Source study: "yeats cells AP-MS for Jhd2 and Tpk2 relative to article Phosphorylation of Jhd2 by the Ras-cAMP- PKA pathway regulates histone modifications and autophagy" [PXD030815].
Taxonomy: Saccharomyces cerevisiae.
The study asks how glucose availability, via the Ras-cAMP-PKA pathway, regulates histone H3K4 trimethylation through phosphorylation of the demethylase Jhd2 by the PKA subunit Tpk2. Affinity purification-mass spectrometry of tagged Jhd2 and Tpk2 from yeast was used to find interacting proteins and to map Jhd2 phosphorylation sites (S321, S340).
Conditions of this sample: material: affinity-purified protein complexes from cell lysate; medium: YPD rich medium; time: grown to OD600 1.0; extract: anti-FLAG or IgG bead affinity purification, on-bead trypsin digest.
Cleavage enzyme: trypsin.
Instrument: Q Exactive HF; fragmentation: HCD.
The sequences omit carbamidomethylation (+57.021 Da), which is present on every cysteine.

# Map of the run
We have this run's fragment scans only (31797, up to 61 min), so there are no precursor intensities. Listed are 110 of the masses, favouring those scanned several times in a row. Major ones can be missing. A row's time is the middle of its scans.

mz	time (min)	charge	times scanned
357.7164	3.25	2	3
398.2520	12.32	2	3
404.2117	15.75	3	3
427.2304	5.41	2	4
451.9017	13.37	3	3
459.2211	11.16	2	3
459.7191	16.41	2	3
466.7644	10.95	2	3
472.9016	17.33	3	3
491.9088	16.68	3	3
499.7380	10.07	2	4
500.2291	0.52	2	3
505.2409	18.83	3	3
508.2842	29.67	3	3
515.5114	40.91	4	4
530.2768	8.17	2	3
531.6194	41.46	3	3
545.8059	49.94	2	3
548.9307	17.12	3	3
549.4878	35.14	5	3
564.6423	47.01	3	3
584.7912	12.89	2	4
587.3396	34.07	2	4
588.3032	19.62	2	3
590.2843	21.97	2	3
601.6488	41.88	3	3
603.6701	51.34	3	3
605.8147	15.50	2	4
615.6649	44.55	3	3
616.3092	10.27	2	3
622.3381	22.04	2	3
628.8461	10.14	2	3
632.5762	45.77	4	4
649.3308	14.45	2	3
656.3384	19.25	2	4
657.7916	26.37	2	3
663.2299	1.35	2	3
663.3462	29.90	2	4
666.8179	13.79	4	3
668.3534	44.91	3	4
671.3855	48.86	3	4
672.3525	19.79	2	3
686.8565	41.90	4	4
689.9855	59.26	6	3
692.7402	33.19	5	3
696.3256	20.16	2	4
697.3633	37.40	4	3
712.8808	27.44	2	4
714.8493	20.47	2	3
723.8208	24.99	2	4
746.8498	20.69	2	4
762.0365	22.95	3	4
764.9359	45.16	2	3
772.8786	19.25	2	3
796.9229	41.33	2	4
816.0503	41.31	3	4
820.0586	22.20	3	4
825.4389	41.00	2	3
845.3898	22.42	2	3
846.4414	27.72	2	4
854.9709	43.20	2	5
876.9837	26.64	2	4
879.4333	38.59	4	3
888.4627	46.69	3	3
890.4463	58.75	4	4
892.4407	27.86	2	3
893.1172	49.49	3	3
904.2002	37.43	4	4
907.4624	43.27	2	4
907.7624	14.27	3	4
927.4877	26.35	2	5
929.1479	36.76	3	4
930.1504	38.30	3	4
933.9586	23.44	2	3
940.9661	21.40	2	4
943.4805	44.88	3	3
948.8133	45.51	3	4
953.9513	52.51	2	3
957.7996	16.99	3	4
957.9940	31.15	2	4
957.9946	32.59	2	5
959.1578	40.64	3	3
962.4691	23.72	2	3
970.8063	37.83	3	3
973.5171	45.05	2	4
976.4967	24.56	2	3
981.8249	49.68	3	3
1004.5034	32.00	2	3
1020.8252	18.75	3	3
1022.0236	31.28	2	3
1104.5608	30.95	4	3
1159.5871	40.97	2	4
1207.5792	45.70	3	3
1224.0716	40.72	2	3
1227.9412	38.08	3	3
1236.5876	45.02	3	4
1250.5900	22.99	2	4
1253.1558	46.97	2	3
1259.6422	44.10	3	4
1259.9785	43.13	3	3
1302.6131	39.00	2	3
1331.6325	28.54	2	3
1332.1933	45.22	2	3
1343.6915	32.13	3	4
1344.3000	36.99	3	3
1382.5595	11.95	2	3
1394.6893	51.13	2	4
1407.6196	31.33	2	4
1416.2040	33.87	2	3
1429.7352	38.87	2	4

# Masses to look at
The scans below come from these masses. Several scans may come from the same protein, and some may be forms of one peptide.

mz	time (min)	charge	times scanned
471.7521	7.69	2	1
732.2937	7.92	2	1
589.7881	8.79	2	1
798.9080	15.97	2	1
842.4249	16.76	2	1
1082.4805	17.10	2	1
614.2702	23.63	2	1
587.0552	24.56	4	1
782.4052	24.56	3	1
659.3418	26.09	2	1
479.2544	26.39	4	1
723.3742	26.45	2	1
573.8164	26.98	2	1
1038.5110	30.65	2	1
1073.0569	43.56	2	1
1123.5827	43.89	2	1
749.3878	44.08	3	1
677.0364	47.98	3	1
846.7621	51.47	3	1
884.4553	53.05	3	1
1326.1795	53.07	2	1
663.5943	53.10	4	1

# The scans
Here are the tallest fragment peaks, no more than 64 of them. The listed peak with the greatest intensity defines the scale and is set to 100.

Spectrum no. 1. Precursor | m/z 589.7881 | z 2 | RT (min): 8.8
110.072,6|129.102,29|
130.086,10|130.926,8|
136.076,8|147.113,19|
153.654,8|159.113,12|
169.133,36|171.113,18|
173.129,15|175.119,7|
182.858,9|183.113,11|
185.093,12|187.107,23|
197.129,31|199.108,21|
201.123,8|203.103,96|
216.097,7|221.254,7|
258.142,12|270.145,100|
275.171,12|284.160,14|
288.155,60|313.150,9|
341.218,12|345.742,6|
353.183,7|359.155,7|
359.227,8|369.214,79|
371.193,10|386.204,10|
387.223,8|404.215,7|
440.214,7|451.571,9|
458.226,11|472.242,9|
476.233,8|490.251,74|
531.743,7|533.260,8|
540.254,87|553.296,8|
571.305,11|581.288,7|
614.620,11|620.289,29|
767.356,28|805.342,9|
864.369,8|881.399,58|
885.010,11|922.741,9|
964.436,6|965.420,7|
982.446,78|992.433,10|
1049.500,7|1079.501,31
Suggested sequence: VPTNFSEEQK 99%
Marked peaks:
y1	147.113
y2	275.171
y3	404.215
y4	533.260
y5	620.289
y6	767.356
y7	881.399
y8	982.446
y9	1079.501
y9^2+	540.254
b2	197.129
y1-H2O	129.102
y1-NH3	130.086
y2-NH3	258.142
y3-H2O	386.204
y7-NH3	864.369
y8-H2O	964.436
y8-NH3	965.420
y9-NH3^2+	531.743
a2	169.133
internal PTN	313.150

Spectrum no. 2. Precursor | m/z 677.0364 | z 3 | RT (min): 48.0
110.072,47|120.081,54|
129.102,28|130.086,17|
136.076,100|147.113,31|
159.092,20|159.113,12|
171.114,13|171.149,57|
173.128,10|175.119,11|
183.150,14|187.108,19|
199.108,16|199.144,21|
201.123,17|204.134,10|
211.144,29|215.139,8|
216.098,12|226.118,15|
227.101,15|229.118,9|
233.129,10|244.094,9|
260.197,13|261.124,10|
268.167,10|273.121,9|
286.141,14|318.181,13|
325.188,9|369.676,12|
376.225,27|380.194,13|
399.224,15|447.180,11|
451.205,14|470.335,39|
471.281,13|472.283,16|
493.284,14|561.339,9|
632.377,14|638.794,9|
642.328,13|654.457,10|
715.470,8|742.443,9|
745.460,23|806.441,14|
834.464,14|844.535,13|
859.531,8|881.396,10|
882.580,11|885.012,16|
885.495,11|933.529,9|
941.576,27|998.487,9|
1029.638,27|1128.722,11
Suggested sequence: YPTSTDVHVFEVALPLIK 99%
Marked peaks:
y1	147.113
y2	260.197
y4	470.335
y6	654.457
y8	882.580
y9	1029.638
y10	1128.722
y15^2+	834.464
y16^2+	885.012
y17^2+	933.529
b2	261.124
b8^2+	451.205
b11^2+	638.794
y1-H2O	129.102
y1-NH3	130.086
a2	233.129
internal PTS	286.141
imm. H	110.072
imm. F	120.081
imm. Y	136.076

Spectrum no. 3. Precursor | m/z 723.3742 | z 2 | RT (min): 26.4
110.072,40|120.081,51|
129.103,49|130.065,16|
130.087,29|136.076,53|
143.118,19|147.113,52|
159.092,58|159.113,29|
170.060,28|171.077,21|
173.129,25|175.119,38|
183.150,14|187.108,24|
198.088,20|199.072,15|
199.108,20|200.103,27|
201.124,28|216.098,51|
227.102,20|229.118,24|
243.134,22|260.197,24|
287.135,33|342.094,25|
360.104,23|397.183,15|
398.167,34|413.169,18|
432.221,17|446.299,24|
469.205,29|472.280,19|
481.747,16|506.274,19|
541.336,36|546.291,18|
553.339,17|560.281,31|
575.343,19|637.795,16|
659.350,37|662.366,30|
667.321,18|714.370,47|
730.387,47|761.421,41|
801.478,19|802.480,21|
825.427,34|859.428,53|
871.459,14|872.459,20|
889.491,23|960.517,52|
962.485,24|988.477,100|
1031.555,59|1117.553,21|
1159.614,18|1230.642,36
Suggested sequence: QSAQAAQWESVLK 99%
Marked peaks:
y1	147.113
y2	260.197
y4	446.299
y5	575.343
y6	761.421
y7	889.491
y8	960.517
y9	1031.555
y10	1159.614
y11	1230.642
y12^2+	659.350
b2	216.098
b3	287.135
y1-H2O	129.103
y1-NH3	130.087
y7-H2O	871.459
y7-NH3	872.459
b2-H2O	198.088
b2-NH3	199.072
b4-H2O	397.183
b4-NH3	398.167
b5-NH3	469.205
b7-H2O	667.321
prec-H2O^2+	714.370
imm. W	159.092

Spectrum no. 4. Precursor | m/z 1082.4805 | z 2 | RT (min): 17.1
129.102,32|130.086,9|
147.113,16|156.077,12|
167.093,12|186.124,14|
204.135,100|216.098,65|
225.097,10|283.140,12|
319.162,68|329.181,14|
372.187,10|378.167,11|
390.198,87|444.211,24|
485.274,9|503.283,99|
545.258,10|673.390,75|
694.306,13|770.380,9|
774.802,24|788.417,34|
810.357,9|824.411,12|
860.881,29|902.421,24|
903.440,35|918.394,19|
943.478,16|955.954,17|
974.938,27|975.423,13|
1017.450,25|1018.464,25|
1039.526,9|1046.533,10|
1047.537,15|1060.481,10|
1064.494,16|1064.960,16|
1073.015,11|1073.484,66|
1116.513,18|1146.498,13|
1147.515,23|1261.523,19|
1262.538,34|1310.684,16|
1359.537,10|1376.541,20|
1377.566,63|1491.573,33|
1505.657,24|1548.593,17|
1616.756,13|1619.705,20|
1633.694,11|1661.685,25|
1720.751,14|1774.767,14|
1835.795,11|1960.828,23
Suggested sequence: TNLDTNKDDEDDDGILADGK 99%
Marked peaks:
y1	147.113
y2	204.135
y3	319.162
y4	390.198
y5	503.283
y7	673.390
y8	788.417
y9	903.440
y10	1018.464
y11	1147.515
y12	1262.538
y13	1377.566
y14	1505.657
y15	1619.705
y15^2+	810.357
y16	1720.751
y16^2+	860.881
y17	1835.795
y17^2+	918.394
y18^2+	974.938
b2	216.098
b3	329.181
b4	444.211
b5	545.258
b8	902.421
b9	1017.450
b10	1146.498
b11	1261.523
b12	1376.541
b13	1491.573
b14	1548.593
b14^2+	774.802
b15	1661.685
b16	1774.767
b18	1960.828
y1-H2O	129.102
y1-NH3	130.086
y2-H2O	186.124
y4-H2O	372.187
y5-H2O	485.274
a15	1633.694
prec-H2O^2+	1073.484

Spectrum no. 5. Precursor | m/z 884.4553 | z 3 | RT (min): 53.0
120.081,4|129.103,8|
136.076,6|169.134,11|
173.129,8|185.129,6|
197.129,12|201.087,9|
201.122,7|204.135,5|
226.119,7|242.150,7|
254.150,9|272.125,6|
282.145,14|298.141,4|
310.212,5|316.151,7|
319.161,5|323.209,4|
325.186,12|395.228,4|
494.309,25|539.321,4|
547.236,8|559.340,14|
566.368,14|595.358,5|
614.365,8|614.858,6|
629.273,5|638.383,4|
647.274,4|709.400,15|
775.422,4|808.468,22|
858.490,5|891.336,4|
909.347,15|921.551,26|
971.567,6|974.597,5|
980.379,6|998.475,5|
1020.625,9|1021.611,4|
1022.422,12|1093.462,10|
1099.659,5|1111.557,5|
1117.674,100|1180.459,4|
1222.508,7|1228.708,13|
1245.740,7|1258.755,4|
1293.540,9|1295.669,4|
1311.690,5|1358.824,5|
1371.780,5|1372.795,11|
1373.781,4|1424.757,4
Suggested sequence: ISDYDADELAEALQPVIVNTPHLK 99%
Marked peaks:
y4	494.309
y5	595.358
y6	709.400
y7	808.468
y8	921.551
y9	1020.625
y10	1117.674
y10^2+	559.340
y11	1245.740
y12	1358.824
b2	201.122
b3	316.151
b8	909.347
b9	1022.422
b10	1093.462
b11	1222.508
b12	1293.540
y1-H2O	129.103
y10-H2O	1099.659
y11-NH3	1228.708
y11-H2O^2+	614.365
y11-NH3^2+	614.858
b3-H2O	298.141
b6-H2O	647.274
b8-H2O	891.336
a2	173.129
internal PV-CO	169.134
internal LA	185.129
internal PV	197.129
internal AE	201.087
internal QP	226.119
internal LQ	242.150
internal AEA	272.125
internal PVI	310.212
internal QPV	325.186
imm. Y	136.076

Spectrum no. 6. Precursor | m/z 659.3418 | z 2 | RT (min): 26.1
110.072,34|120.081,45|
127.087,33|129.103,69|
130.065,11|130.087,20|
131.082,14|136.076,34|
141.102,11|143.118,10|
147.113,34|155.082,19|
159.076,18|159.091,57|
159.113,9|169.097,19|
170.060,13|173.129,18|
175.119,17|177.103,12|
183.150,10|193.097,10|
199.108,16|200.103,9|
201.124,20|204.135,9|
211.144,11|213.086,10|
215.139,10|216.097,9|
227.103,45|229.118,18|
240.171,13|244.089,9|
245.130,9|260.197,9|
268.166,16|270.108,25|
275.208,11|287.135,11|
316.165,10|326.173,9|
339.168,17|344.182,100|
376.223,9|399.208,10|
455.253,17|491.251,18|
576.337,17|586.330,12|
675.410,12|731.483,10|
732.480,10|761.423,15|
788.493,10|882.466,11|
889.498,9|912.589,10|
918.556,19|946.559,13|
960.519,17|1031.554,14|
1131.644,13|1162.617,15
Against scan 3, this peptide measures about 128.06 Da lighter. Recurring here: scan 3's y1, y2, y6, y8 and y9. Shifted by that mass: scan 3's b3 to 159.076 (b2 here).
Suggested sequence: SAQAAQWESVLK 99%
Marked peaks:
y1	147.113
y2	260.197
y6	761.423
y8	960.519
y9	1031.554
b2	159.076
b3	287.135
y1-H2O	129.103
y1-NH3	130.087
b3-NH3	270.108
a2	131.082
imm. W	159.091

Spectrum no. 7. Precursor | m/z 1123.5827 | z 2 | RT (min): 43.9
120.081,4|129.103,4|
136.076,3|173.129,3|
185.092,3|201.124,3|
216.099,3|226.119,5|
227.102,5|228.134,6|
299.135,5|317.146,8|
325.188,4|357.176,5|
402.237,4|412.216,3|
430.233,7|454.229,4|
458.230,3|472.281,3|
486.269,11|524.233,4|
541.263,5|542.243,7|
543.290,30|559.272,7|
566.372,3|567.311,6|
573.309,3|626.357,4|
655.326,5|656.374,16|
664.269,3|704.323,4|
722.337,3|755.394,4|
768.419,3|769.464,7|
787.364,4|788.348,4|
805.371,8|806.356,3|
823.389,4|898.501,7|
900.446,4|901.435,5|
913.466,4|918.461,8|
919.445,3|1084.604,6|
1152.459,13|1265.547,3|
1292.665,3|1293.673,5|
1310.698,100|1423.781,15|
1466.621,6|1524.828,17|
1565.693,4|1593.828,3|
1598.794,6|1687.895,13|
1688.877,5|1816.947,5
Suggested sequence: TTNLEYTLPESVEILGPQNK 99%
Marked peaks:
y4	486.269
y5	543.290
y6	656.374
y7	769.464
y8	898.501
y10	1084.604
y12	1310.698
y13	1423.781
y14	1524.828
y15	1687.895
y16	1816.947
b3	317.146
b4	430.233
b5	559.272
b6	722.337
b7	823.389
y1-H2O	129.103
y12-NH3	1293.673
b2-H2O	185.092
b3-H2O	299.135
b4-H2O	412.216
b5-H2O	541.263
b5-NH3	542.243
b6-H2O	704.323
b7-H2O	805.371
b7-NH3	806.356
b8-H2O	918.461
b8-NH3	919.445
a4	402.237
internal TN	216.099
internal PQ	226.119
internal PE	227.102
internal NL	228.134
internal NLE	357.176
internal PESVEI	655.326
imm. Y	136.076

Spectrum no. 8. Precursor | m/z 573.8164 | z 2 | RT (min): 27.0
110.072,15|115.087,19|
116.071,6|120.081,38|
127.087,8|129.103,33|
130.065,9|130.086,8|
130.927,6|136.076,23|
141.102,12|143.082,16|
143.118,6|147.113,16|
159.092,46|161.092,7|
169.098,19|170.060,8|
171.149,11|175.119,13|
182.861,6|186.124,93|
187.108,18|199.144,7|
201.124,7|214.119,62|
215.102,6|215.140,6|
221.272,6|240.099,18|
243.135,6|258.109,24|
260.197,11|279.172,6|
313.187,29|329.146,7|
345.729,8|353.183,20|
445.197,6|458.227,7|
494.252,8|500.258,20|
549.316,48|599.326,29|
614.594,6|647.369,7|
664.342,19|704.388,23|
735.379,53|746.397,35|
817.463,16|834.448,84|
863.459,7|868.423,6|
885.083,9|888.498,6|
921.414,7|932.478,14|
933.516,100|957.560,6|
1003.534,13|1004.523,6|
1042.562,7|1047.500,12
Suggested sequence: NVVVADFGGIR 99%
Marked peaks:
y1	175.119
y5	549.316
y6	664.342
y7	735.379
y8	834.448
y9	933.516
b2	214.119
b3	313.187
a2	186.124
internal VV-CO	171.149
internal VV	199.144
imm. F	120.081

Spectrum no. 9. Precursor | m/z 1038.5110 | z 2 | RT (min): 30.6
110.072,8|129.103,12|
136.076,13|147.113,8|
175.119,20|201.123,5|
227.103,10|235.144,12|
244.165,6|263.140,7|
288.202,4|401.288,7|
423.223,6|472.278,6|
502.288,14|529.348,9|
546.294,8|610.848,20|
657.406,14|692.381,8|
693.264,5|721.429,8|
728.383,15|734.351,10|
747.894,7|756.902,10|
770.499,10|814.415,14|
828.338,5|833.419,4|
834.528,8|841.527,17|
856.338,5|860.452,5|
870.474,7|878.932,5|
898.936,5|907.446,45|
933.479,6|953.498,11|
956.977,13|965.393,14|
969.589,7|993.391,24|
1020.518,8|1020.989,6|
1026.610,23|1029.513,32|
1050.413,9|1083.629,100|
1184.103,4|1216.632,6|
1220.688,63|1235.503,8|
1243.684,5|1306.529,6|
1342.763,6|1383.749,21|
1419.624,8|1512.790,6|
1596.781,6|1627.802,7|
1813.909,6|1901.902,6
Suggested sequence: YVGEDEYHGGQALQQLIR 99%
Marked peaks:
y1	175.119
y2	288.202
y3	401.288
y4	529.348
y5	657.406
y6	770.499
y7	841.527
y8	969.589
y9	1026.610
y10	1083.629
y11	1220.688
y11^2+	610.848
y12	1383.749
y12^2+	692.381
y13	1512.790
y13^2+	756.902
y14	1627.802
y14^2+	814.415
y15^2+	878.932
y16	1813.909
y16^2+	907.446
y17^2+	956.977
b2	263.140
b6	693.264
b7	856.338
b8	993.391
b9	1050.413
b11	1235.503
b12	1306.529
b13	1419.624
b17	1901.902
y13-H2O^2+	747.894
y16-NH3^2+	898.936
a2	235.144
a7	828.338
prec-H2O^2+	1029.513
imm. H	110.072
imm. Y	136.076

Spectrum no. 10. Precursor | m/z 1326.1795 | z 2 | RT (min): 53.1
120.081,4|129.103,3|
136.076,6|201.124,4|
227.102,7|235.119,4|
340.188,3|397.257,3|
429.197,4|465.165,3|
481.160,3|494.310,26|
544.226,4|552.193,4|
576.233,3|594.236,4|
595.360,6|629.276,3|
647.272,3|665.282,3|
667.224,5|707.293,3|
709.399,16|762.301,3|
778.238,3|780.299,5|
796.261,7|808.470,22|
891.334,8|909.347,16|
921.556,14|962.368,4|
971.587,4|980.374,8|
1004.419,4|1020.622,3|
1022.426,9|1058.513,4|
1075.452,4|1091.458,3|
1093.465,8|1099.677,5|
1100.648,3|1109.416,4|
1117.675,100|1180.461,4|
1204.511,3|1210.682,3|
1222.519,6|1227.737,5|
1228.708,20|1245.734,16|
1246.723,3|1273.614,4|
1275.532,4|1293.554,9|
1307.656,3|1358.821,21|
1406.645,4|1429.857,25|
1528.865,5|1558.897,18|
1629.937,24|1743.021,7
The same neutral mass as scan 5, at another charge and at about the same time. Shared peaks include that scan's y5, y6, y7, y8, y9, y10, y11 and y12.
Suggested sequence: ISDYDADELAEALQPVIVNTPHLK 99%
Marked peaks:
y3	397.257
y4	494.310
y5	595.360
y6	709.399
y7	808.470
y8	921.556
y9	1020.622
y10	1117.675
y11	1245.734
y12	1358.821
y13	1429.857
y14	1558.897
y15	1629.937
y16	1743.021
b2	201.124
b5	594.236
b6	665.282
b7	780.299
b8	909.347
b9	1022.426
b10	1093.465
b11	1222.519
b12	1293.554
b13	1406.645
y1-H2O	129.103
y10-H2O	1099.677
y10-NH3	1100.648
y11-H2O	1227.737
y11-NH3	1228.708
b5-H2O	576.233
b6-H2O	647.272
b7-H2O	762.301
b8-H2O	891.334
b9-H2O	1004.419
b10-H2O	1075.452
b11-H2O	1204.511
b12-H2O	1275.532
internal PH	235.119
internal ADEL	429.197
internal DYDA	465.165
internal SDYD	481.160
imm. Y	136.076

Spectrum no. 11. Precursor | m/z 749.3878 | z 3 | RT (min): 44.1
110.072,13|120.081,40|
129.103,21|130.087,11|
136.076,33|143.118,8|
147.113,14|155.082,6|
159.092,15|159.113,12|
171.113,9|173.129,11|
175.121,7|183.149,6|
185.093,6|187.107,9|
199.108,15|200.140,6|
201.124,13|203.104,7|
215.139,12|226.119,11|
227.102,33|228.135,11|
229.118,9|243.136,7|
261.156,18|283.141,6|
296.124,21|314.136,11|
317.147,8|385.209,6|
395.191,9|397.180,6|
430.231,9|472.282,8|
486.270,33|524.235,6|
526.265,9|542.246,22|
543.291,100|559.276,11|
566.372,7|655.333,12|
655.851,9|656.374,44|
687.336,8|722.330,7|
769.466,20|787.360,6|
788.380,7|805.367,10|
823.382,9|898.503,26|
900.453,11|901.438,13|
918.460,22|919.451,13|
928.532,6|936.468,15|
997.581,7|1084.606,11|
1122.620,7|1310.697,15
The same neutral mass as scan 7, in a different charge state and at about the same time. Shared peaks include scan 7's b7, y4, y5, y6, y7, y8, y10 and y12.
Suggested sequence: TTNLEYTLPESVEILGPQNK 99%
Marked peaks:
y1	147.113
y2	261.156
y4	486.270
y5	543.291
y6	656.374
y7	769.466
y8	898.503
y9	997.581
y10	1084.606
y12	1310.697
y12^2+	655.851
b2	203.104
b3	317.147
b4	430.231
b5	559.276
b6	722.330
b7	823.382
b8	936.468
y1-H2O	129.103
y1-NH3	130.087
y5-NH3	526.265
y16-NH3^2+	900.453
b2-H2O	185.093
b5-NH3	542.246
b7-H2O	805.367
b8-H2O	918.460
b8-NH3	919.451
internal LG-CO	143.118
internal GP	155.082
internal SV-CO	159.113
internal LG	171.113
internal SV	187.107
internal PE-CO	199.108
internal NL-CO	200.140
internal VE-CO	201.124
internal TL	215.139
internal PQ	226.119
internal PE	227.102
internal NL	228.135
internal VE	229.118
internal LE	243.136
internal GPQ	283.141
internal PES-H2O	296.124
internal PES	314.136
internal PESVEI	655.333
imm. Y	136.076

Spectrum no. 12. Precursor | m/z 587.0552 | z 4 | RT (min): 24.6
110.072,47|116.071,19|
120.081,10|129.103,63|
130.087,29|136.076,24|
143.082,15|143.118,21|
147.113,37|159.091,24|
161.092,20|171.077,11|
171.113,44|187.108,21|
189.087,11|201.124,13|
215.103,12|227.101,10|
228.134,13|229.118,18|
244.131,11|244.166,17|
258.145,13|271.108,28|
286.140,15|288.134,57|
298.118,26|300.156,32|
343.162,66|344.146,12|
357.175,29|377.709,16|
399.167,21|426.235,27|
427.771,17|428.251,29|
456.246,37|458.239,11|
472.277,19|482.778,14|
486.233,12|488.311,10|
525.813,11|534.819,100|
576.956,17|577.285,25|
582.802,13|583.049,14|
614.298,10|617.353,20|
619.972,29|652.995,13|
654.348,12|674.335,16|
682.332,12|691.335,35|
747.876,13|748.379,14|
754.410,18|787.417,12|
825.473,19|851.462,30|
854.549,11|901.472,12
Suggested sequence: STDKLEINHDLDLPHEVIEK 99%
Marked peaks:
y1	147.113
y4	488.311
y5	617.353
y6	754.410
y6^2+	377.709
y7	851.462
y7^2+	426.235
y8^2+	482.778
y11^2+	654.348
b2	189.087
b6	674.335
b7	787.417
b8	901.472
b10^2+	577.285
b12^2+	691.335
b13^2+	747.876
b15^3+	576.956
b16^3+	619.972
b17^3+	652.995
y1-H2O	129.103
y1-NH3	130.087
y2-H2O	258.145
b2-H2O	171.077
b12-H2O^2+	682.332
a2	161.092
prec-NH3^4+	582.802
internal DLD	344.146
internal EIN	357.175
imm. H	110.072
prec-NH3^4+ iso1	583.049
b13^2+ iso1	748.379

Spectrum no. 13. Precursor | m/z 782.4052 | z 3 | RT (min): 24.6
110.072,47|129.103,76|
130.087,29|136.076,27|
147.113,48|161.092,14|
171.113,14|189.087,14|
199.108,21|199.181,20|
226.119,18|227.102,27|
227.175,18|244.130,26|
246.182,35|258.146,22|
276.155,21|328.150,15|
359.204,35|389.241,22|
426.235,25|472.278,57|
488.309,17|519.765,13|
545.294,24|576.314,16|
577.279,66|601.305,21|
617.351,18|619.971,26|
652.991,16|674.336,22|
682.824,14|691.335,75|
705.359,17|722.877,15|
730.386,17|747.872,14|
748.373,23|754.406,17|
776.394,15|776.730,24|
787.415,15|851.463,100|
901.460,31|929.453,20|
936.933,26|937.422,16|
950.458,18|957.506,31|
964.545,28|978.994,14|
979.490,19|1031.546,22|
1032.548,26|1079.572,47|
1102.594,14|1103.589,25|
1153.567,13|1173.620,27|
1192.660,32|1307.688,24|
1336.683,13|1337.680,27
The same neutral mass as scan 12, at another charge and at about the same time. The peaks in common include that scan's b12^2+, b13^2+, y1, y4, y5, y6, y7 and y7^2+.
Suggested sequence: STDKLEINHDLDLPHEVIEK 99%
Marked peaks:
y1	147.113
y2	276.155
y3	389.241
y4	488.309
y5	617.351
y6	754.406
y7	851.463
y7^2+	426.235
y8	964.545
y9	1079.572
y10	1192.660
y11	1307.688
y12^2+	722.877
y16^2+	957.506
b2	189.087
b5	545.294
b6	674.336
b7	787.415
b8	901.460
b9^2+	519.765
b10^2+	577.279
b12^2+	691.335
b13^2+	747.872
b16^2+	929.453
b17^2+	978.994
y1-H2O	129.103
y1-NH3	130.087
y2-H2O	258.146
b12-NH3^2+	682.824
a2	161.092
prec-H2O^3+	776.394
prec-NH3^3+	776.730
internal DK	244.130
internal PHEVI	576.314
internal PHEVIE	705.359
imm. H	110.072
b13^2+ iso1	748.373
b17^2+ iso1	979.490

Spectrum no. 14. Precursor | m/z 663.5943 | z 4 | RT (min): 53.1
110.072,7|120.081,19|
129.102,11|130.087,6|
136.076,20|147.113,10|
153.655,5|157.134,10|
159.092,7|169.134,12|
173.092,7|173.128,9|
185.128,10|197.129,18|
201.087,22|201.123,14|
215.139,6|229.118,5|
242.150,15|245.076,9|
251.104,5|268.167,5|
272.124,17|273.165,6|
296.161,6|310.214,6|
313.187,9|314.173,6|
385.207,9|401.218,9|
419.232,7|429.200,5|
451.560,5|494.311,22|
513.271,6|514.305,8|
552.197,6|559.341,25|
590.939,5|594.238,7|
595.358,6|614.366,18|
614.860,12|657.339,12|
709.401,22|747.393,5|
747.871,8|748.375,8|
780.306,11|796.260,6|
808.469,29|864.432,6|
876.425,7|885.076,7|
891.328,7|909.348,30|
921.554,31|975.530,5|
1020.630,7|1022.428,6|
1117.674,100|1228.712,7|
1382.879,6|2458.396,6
Same neutral mass as scan 10, in a different charge state and at about the same time. Recurring here: scan 10's b9, y4, y5, y6, y7, y8, y9 and y10.
Suggested sequence: ISDYDADELAEALQPVIVNTPHLK 99%
Marked peaks:
y1	147.113
y4	494.311
y5	595.358
y6	709.401
y7	808.469
y8	921.554
y9	1020.630
y10	1117.674
y10^2+	559.341
b2	201.123
b5	594.238
b7	780.306
b8	909.348
b9	1022.428
y1-H2O	129.102
y1-NH3	130.087
y11-NH3	1228.712
y11-H2O^2+	614.366
y11-NH3^2+	614.860
b8-H2O	891.328
a2	173.128
internal LA-CO	157.134
internal PV-CO	169.134
internal AE-CO	173.092
internal LA	185.128
internal PV	197.129
internal AE	201.087
internal LQ	242.150
internal DE	245.076
internal AEA	272.124
internal ELA-H2O	296.161
internal PVI	310.214
internal ALQ	313.187
internal ELA	314.173
internal LAEA	385.207
internal ADEL	429.200
imm. H	110.072
imm. Y	136.076

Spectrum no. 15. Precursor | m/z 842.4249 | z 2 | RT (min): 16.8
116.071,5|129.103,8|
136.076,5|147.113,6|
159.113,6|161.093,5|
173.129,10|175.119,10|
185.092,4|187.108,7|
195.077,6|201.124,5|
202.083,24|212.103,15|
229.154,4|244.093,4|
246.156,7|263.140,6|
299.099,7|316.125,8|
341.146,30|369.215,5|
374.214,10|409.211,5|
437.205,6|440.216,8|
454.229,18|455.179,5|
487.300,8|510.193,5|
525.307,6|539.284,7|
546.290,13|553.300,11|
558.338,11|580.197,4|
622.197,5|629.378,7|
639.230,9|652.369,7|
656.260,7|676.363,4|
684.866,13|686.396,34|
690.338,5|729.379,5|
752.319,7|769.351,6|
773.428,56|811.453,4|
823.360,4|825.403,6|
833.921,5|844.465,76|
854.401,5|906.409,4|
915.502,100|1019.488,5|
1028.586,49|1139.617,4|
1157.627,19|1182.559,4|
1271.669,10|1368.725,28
Suggested sequence: SNNPNELAASGAALQAR 99%
Marked peaks:
y1	175.119
y2	246.156
y3	374.214
y4	487.300
y5	558.338
y6	629.378
y7	686.396
y8	773.428
y9	844.465
y10	915.502
y11	1028.586
y12	1157.627
y13	1271.669
y14	1368.725
y14^2+	684.866
b2	202.083
b3	316.125
b6	656.260
b7	769.351
y12-H2O	1139.617
b3-NH3	299.099
b5-NH3	510.193
b7-NH3	752.319
b8-NH3	823.360
internal NP	212.103
internal NE	244.093
internal PNE	341.146
internal PNEL	454.229

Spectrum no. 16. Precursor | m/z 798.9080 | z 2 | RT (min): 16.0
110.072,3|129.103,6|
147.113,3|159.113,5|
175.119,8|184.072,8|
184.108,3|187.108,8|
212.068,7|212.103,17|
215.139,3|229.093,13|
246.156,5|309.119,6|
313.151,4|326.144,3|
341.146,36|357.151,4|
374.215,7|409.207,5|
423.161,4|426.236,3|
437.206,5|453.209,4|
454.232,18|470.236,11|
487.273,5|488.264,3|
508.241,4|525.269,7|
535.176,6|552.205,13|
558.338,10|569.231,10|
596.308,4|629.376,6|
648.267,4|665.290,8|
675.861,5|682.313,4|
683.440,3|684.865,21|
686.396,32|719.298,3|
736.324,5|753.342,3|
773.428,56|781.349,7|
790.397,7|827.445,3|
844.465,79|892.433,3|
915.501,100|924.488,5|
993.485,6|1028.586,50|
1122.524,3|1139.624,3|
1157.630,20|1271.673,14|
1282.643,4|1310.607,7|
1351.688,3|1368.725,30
Compared with scan 15, this peptide measures about 87.03 Da lighter. The peaks in common include that scan's y8, y9, y10, y11, y12, y13, y14 and y14^2+. Moved by the same mass: that scan's b3 to 229.093 (b2 here), b6 to 569.231 (b5 here), b7 to 682.313 (b6 here).
Suggested sequence: NNPNELAASGAALQAR 99%
Marked peaks:
y1	175.119
y2	246.156
y3	374.215
y5	558.338
y6	629.376
y7	686.396
y8	773.428
y9	844.465
y10	915.501
y11	1028.586
y12	1157.630
y13	1271.673
y14	1368.725
y14^2+	684.865
b2	229.093
b3	326.144
b5	569.231
b6	682.313
y9-NH3	827.445
y12-H2O	1139.624
y14-NH3	1351.688
y14-H2O^2+	675.861
b2-NH3	212.068
b3-NH3	309.119
b4-NH3	423.161
b5-NH3	552.205
b6-NH3	665.290
b7-NH3	736.324
prec-NH3^2+	790.397
internal NP-CO	184.108
internal NP	212.103
internal PNE	341.146
internal PNEL	454.232
internal PNELA	525.269
internal PNELAA	596.308

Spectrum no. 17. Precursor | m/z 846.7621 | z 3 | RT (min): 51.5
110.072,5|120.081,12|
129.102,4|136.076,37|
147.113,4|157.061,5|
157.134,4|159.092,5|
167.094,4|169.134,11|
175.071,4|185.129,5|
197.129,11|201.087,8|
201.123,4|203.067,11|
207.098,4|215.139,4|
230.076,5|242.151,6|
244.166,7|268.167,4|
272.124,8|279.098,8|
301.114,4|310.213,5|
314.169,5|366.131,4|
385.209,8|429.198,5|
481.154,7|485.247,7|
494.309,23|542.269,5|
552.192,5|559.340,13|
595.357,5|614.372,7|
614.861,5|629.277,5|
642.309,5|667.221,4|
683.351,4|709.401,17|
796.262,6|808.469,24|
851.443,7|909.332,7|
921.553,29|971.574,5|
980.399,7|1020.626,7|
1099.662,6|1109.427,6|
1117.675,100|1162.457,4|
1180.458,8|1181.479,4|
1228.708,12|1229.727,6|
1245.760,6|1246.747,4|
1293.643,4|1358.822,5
Relative to scan 5, this peptide measures about 113.08 Da lighter. Recurring here: scan 5's y5, y6, y7, y8, y9, y10, y10^2+ and y12. Shifted by that mass: scan 5's b3 to 203.067 (b2 here), b8 to 796.262 (b7 here), b11 to 1109.427 (b10 here), b12 to 1180.458 (b11 here).
Suggested sequence: SDYDADELAEALQPVIVNTPHLK 99%
Marked peaks:
y1	147.113
y4	494.309
y5	595.357
y6	709.401
y7	808.469
y8	921.553
y9	1020.626
y10	1117.675
y10^2+	559.340
y12	1358.822
b2	203.067
b3	366.131
b4	481.154
b5	552.192
b6	667.221
b7	796.262
b10	1109.427
b11	1180.458
y1-H2O	129.102
y10-H2O	1099.662
y11-NH3	1228.708
y11-H2O^2+	614.372
y11-NH3^2+	614.861
b11-H2O	1162.457
a2	175.071
internal LA-CO	157.134
internal PV-CO	169.134
internal LA	185.129
internal PV	197.129
internal AE	201.087
internal LQ	242.151
internal AEA	272.124
internal DY	279.098
internal PVI	310.213
internal ELA	314.169
internal LAEA	385.209
internal ADEL	429.198
imm. H	110.072
imm. Y	136.076

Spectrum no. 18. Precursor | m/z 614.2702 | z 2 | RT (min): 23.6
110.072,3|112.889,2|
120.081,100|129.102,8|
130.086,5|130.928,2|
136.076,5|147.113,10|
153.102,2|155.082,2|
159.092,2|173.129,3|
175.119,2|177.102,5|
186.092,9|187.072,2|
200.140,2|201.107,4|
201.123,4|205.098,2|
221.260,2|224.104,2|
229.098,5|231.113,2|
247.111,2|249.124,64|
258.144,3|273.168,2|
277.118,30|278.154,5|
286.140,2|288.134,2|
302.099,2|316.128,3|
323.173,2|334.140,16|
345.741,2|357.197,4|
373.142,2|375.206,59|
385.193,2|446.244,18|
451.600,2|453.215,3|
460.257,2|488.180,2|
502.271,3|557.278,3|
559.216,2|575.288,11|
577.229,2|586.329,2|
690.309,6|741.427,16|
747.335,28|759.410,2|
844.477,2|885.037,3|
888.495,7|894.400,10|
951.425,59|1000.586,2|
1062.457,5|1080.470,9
Suggested sequence: FEGFGDEAPMK 99%
Marked peaks:
y1	147.113
y2	278.154
y3	375.206
y4	446.244
y5	575.288
y6	690.309
y7	747.335
y8	894.400
y9	951.425
y10	1080.470
b2	277.118
b3	334.140
y1-H2O	129.102
y1-NH3	130.086
y3-H2O	357.197
y5-H2O	557.278
y10-H2O	1062.457
b3-H2O	316.128
a2	249.124
internal GF-CO	177.102
internal EG	187.072
internal GF	205.098
internal GDE	302.099
imm. F	120.081

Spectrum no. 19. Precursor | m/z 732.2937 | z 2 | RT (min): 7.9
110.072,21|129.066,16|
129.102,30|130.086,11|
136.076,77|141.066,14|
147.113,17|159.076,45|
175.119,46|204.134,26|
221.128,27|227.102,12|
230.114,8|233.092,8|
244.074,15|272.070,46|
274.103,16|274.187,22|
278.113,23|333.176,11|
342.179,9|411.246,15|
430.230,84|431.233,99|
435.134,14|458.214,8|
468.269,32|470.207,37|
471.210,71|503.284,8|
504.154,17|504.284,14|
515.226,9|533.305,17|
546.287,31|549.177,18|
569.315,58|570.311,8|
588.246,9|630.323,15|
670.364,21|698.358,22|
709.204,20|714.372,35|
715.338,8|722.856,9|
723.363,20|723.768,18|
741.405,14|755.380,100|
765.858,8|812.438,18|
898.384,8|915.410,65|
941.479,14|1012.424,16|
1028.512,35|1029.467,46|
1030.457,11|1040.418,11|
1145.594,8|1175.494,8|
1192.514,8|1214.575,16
Suggested sequence: [Gln->pyro-Glu]-QCYNCGETGHVR 99%
Marked peaks:
y1	175.119
y2	274.187
y3	411.246
y4	468.269
y5	569.315
y6	698.358
y7	755.380
y8	915.410
y8^2+	458.214
y9^2+	515.226
y10	1192.514
b2	272.070
b3	435.134
b4	549.177
b5	709.204
y8-NH3	898.384
y9-NH3	1012.424
y10-NH3	1175.494
y10-NH3^2+	588.246
a2	244.074
internal TG-H2O	141.066
internal TG	159.076
internal YN	278.113
imm. H	110.072
imm. Y	136.076

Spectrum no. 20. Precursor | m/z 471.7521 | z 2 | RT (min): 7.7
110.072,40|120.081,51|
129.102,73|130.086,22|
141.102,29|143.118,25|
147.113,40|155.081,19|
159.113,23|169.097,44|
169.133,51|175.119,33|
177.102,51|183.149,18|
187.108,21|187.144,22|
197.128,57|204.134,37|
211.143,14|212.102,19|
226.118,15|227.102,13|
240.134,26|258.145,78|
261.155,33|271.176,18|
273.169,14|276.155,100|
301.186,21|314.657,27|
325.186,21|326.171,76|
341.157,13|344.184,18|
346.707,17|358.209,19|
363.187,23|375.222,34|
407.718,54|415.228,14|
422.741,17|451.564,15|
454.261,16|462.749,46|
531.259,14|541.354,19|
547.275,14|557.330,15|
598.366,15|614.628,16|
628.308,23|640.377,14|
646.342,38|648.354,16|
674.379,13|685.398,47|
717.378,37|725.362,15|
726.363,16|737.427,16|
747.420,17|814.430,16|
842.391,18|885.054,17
Suggested sequence: GAPAVEVDGK 90%
Marked peaks:
y1	147.113
y2	204.134
y5	547.275
y6	646.342
y7	717.378
y8	814.430
y8^2+	407.718
b3	226.118
y1-H2O	129.102
y1-NH3	130.086
y2-NH3	187.108

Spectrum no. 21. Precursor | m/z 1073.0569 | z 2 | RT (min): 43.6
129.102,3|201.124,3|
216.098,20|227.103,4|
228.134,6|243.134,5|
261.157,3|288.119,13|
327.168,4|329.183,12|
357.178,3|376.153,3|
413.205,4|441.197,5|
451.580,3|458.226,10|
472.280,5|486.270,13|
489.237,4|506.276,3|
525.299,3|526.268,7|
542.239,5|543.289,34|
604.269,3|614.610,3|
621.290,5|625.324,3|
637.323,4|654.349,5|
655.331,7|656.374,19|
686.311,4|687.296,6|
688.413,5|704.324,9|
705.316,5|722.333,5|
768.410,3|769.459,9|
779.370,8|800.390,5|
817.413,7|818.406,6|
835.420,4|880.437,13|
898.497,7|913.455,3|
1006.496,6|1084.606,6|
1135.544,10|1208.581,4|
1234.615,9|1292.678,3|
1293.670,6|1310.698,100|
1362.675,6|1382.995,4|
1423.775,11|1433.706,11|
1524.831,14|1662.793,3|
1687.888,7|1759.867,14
Against scan 11, this peptide measures about 101.04 Da lighter. Shared peaks include scan 11's y2, y4, y5, y6, y7, y8, y10 and y12. Shifted by that mass: that scan's b3 to 216.098 (b2 here), b4 to 329.183 (b3 here), b5 to 458.226 (b4 here), b6 to 621.290 (b5 here), b7 to 722.333 (b6 here).
Suggested sequence: TNLEYTLPESVEILGPQNK 99%
Marked peaks:
y2	261.157
y4	486.270
y5	543.289
y6	656.374
y7	769.459
y8	898.497
y10	1084.606
y12	1310.698
y13	1423.775
y14	1524.831
y15	1687.888
b2	216.098
b3	329.183
b4	458.226
b5	621.290
b6	722.333
b7	835.420
y1-H2O	129.102
y5-NH3	526.268
y12-H2O	1292.678
y12-NH3	1293.670
b4-NH3	441.197
b5-NH3	604.269
b6-H2O	704.324
b6-NH3	705.316
b7-H2O	817.413
b7-NH3	818.406
internal PE	227.103
internal NL	228.134
internal LE	243.134
internal NLE	357.178
internal PESV	413.205
internal PESVEI	655.331

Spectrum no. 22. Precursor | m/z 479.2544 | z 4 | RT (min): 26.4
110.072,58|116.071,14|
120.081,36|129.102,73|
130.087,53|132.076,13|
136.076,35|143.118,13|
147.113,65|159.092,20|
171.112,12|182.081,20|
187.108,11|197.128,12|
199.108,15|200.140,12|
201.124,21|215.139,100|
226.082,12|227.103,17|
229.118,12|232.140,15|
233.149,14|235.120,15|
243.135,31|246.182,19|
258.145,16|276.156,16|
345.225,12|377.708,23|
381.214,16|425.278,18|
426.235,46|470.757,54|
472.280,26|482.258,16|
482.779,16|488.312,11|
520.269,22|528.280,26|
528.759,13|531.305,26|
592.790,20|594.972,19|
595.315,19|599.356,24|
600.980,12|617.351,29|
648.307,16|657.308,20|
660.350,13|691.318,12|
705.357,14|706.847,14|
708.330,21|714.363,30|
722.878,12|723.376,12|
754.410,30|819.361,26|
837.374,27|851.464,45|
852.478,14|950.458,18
Against scan 12, this peptide measures about 431.20 Da lighter. Recurring here: scan 12's y1, y4, y5, y6, y6^2+, y7, y7^2+ and y8^2+. Moved by the same mass: scan 12's b6 to 243.135 (b2 here).
Suggested sequence: LEINHDLDLPHEVIEK 99%
Marked peaks:
y1	147.113
y2	276.156
y4	488.312
y5	617.351
y6	754.410
y6^2+	377.708
y7	851.464
y7^2+	426.235
y8^2+	482.779
y12^2+	722.878
y12^3+	482.258
y13^3+	520.269
y15^3+	600.980
b2	243.135
b8	950.458
y1-H2O	129.102
y1-NH3	130.087
y2-H2O	258.145
y12-NH3^2+	714.363
a2	215.139
internal DL-CO	201.124
internal DL	229.118
internal PH	235.120
internal PHEVIE	705.357
imm. H	110.072
y12^2+ iso1	723.376

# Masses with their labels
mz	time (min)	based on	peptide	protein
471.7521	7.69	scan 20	GAPAVEVDGK	SSZ1
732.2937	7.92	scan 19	[Gln->pyro-Glu]-QCYNCGETGHVR	GIS2
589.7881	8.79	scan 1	VPTNFSEEQK	SSZ1
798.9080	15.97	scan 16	NNPNELAASGAALQAR	SSZ1
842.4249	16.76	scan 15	SNNPNELAASGAALQAR	SSZ1
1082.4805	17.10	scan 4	TNLDTNKDDEDDDGILADGK	HCH1
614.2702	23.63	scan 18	FEGFGDEAPMK	ARC1
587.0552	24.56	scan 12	STDKLEINHDLDLPHEVIEK	ARC1
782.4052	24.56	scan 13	STDKLEINHDLDLPHEVIEK	ARC1
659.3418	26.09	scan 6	SAQAAQWESVLK	ARC1
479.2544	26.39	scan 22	LEINHDLDLPHEVIEK	ARC1
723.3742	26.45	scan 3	QSAQAAQWESVLK	ARC1
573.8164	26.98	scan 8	NVVVADFGGIR	SSZ1
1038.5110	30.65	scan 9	YVGEDEYHGGQALQQLIR	SSZ1
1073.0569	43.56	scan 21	TNLEYTLPESVEILGPQNK	SSZ1
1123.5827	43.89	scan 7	TTNLEYTLPESVEILGPQNK	SSZ1
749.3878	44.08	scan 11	TTNLEYTLPESVEILGPQNK	SSZ1
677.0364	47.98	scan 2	YPTSTDVHVFEVALPLIK	ARC1
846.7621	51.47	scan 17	SDYDADELAEALQPVIVNTPHLK	SSZ1
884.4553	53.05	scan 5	ISDYDADELAEALQPVIVNTPHLK	SSZ1
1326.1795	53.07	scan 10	ISDYDADELAEALQPVIVNTPHLK	SSZ1
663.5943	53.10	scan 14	ISDYDADELAEALQPVIVNTPHLK	SSZ1

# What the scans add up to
- Scans 1, 5, 7, 8, 9, 10, 11, 14, 15, 16, 17, 20 and 21: 10 peptides of Ribosome-associated complex subunit SSZ1 (SSZ1, P38788). These scans cover residues 44-61, 89-98, 145-154, 193-203, 346-365, 368-384 and 386-409 of its 538 residues.
- Scans 2, 3, 6, 12, 13, 18 and 22: 6 peptides of tRNA-aminoacylation cofactor ARC1 (ARC1, P46672). These scans cover residues 24-36, 62-79, 113-132 and 308-318 of its 376 residues.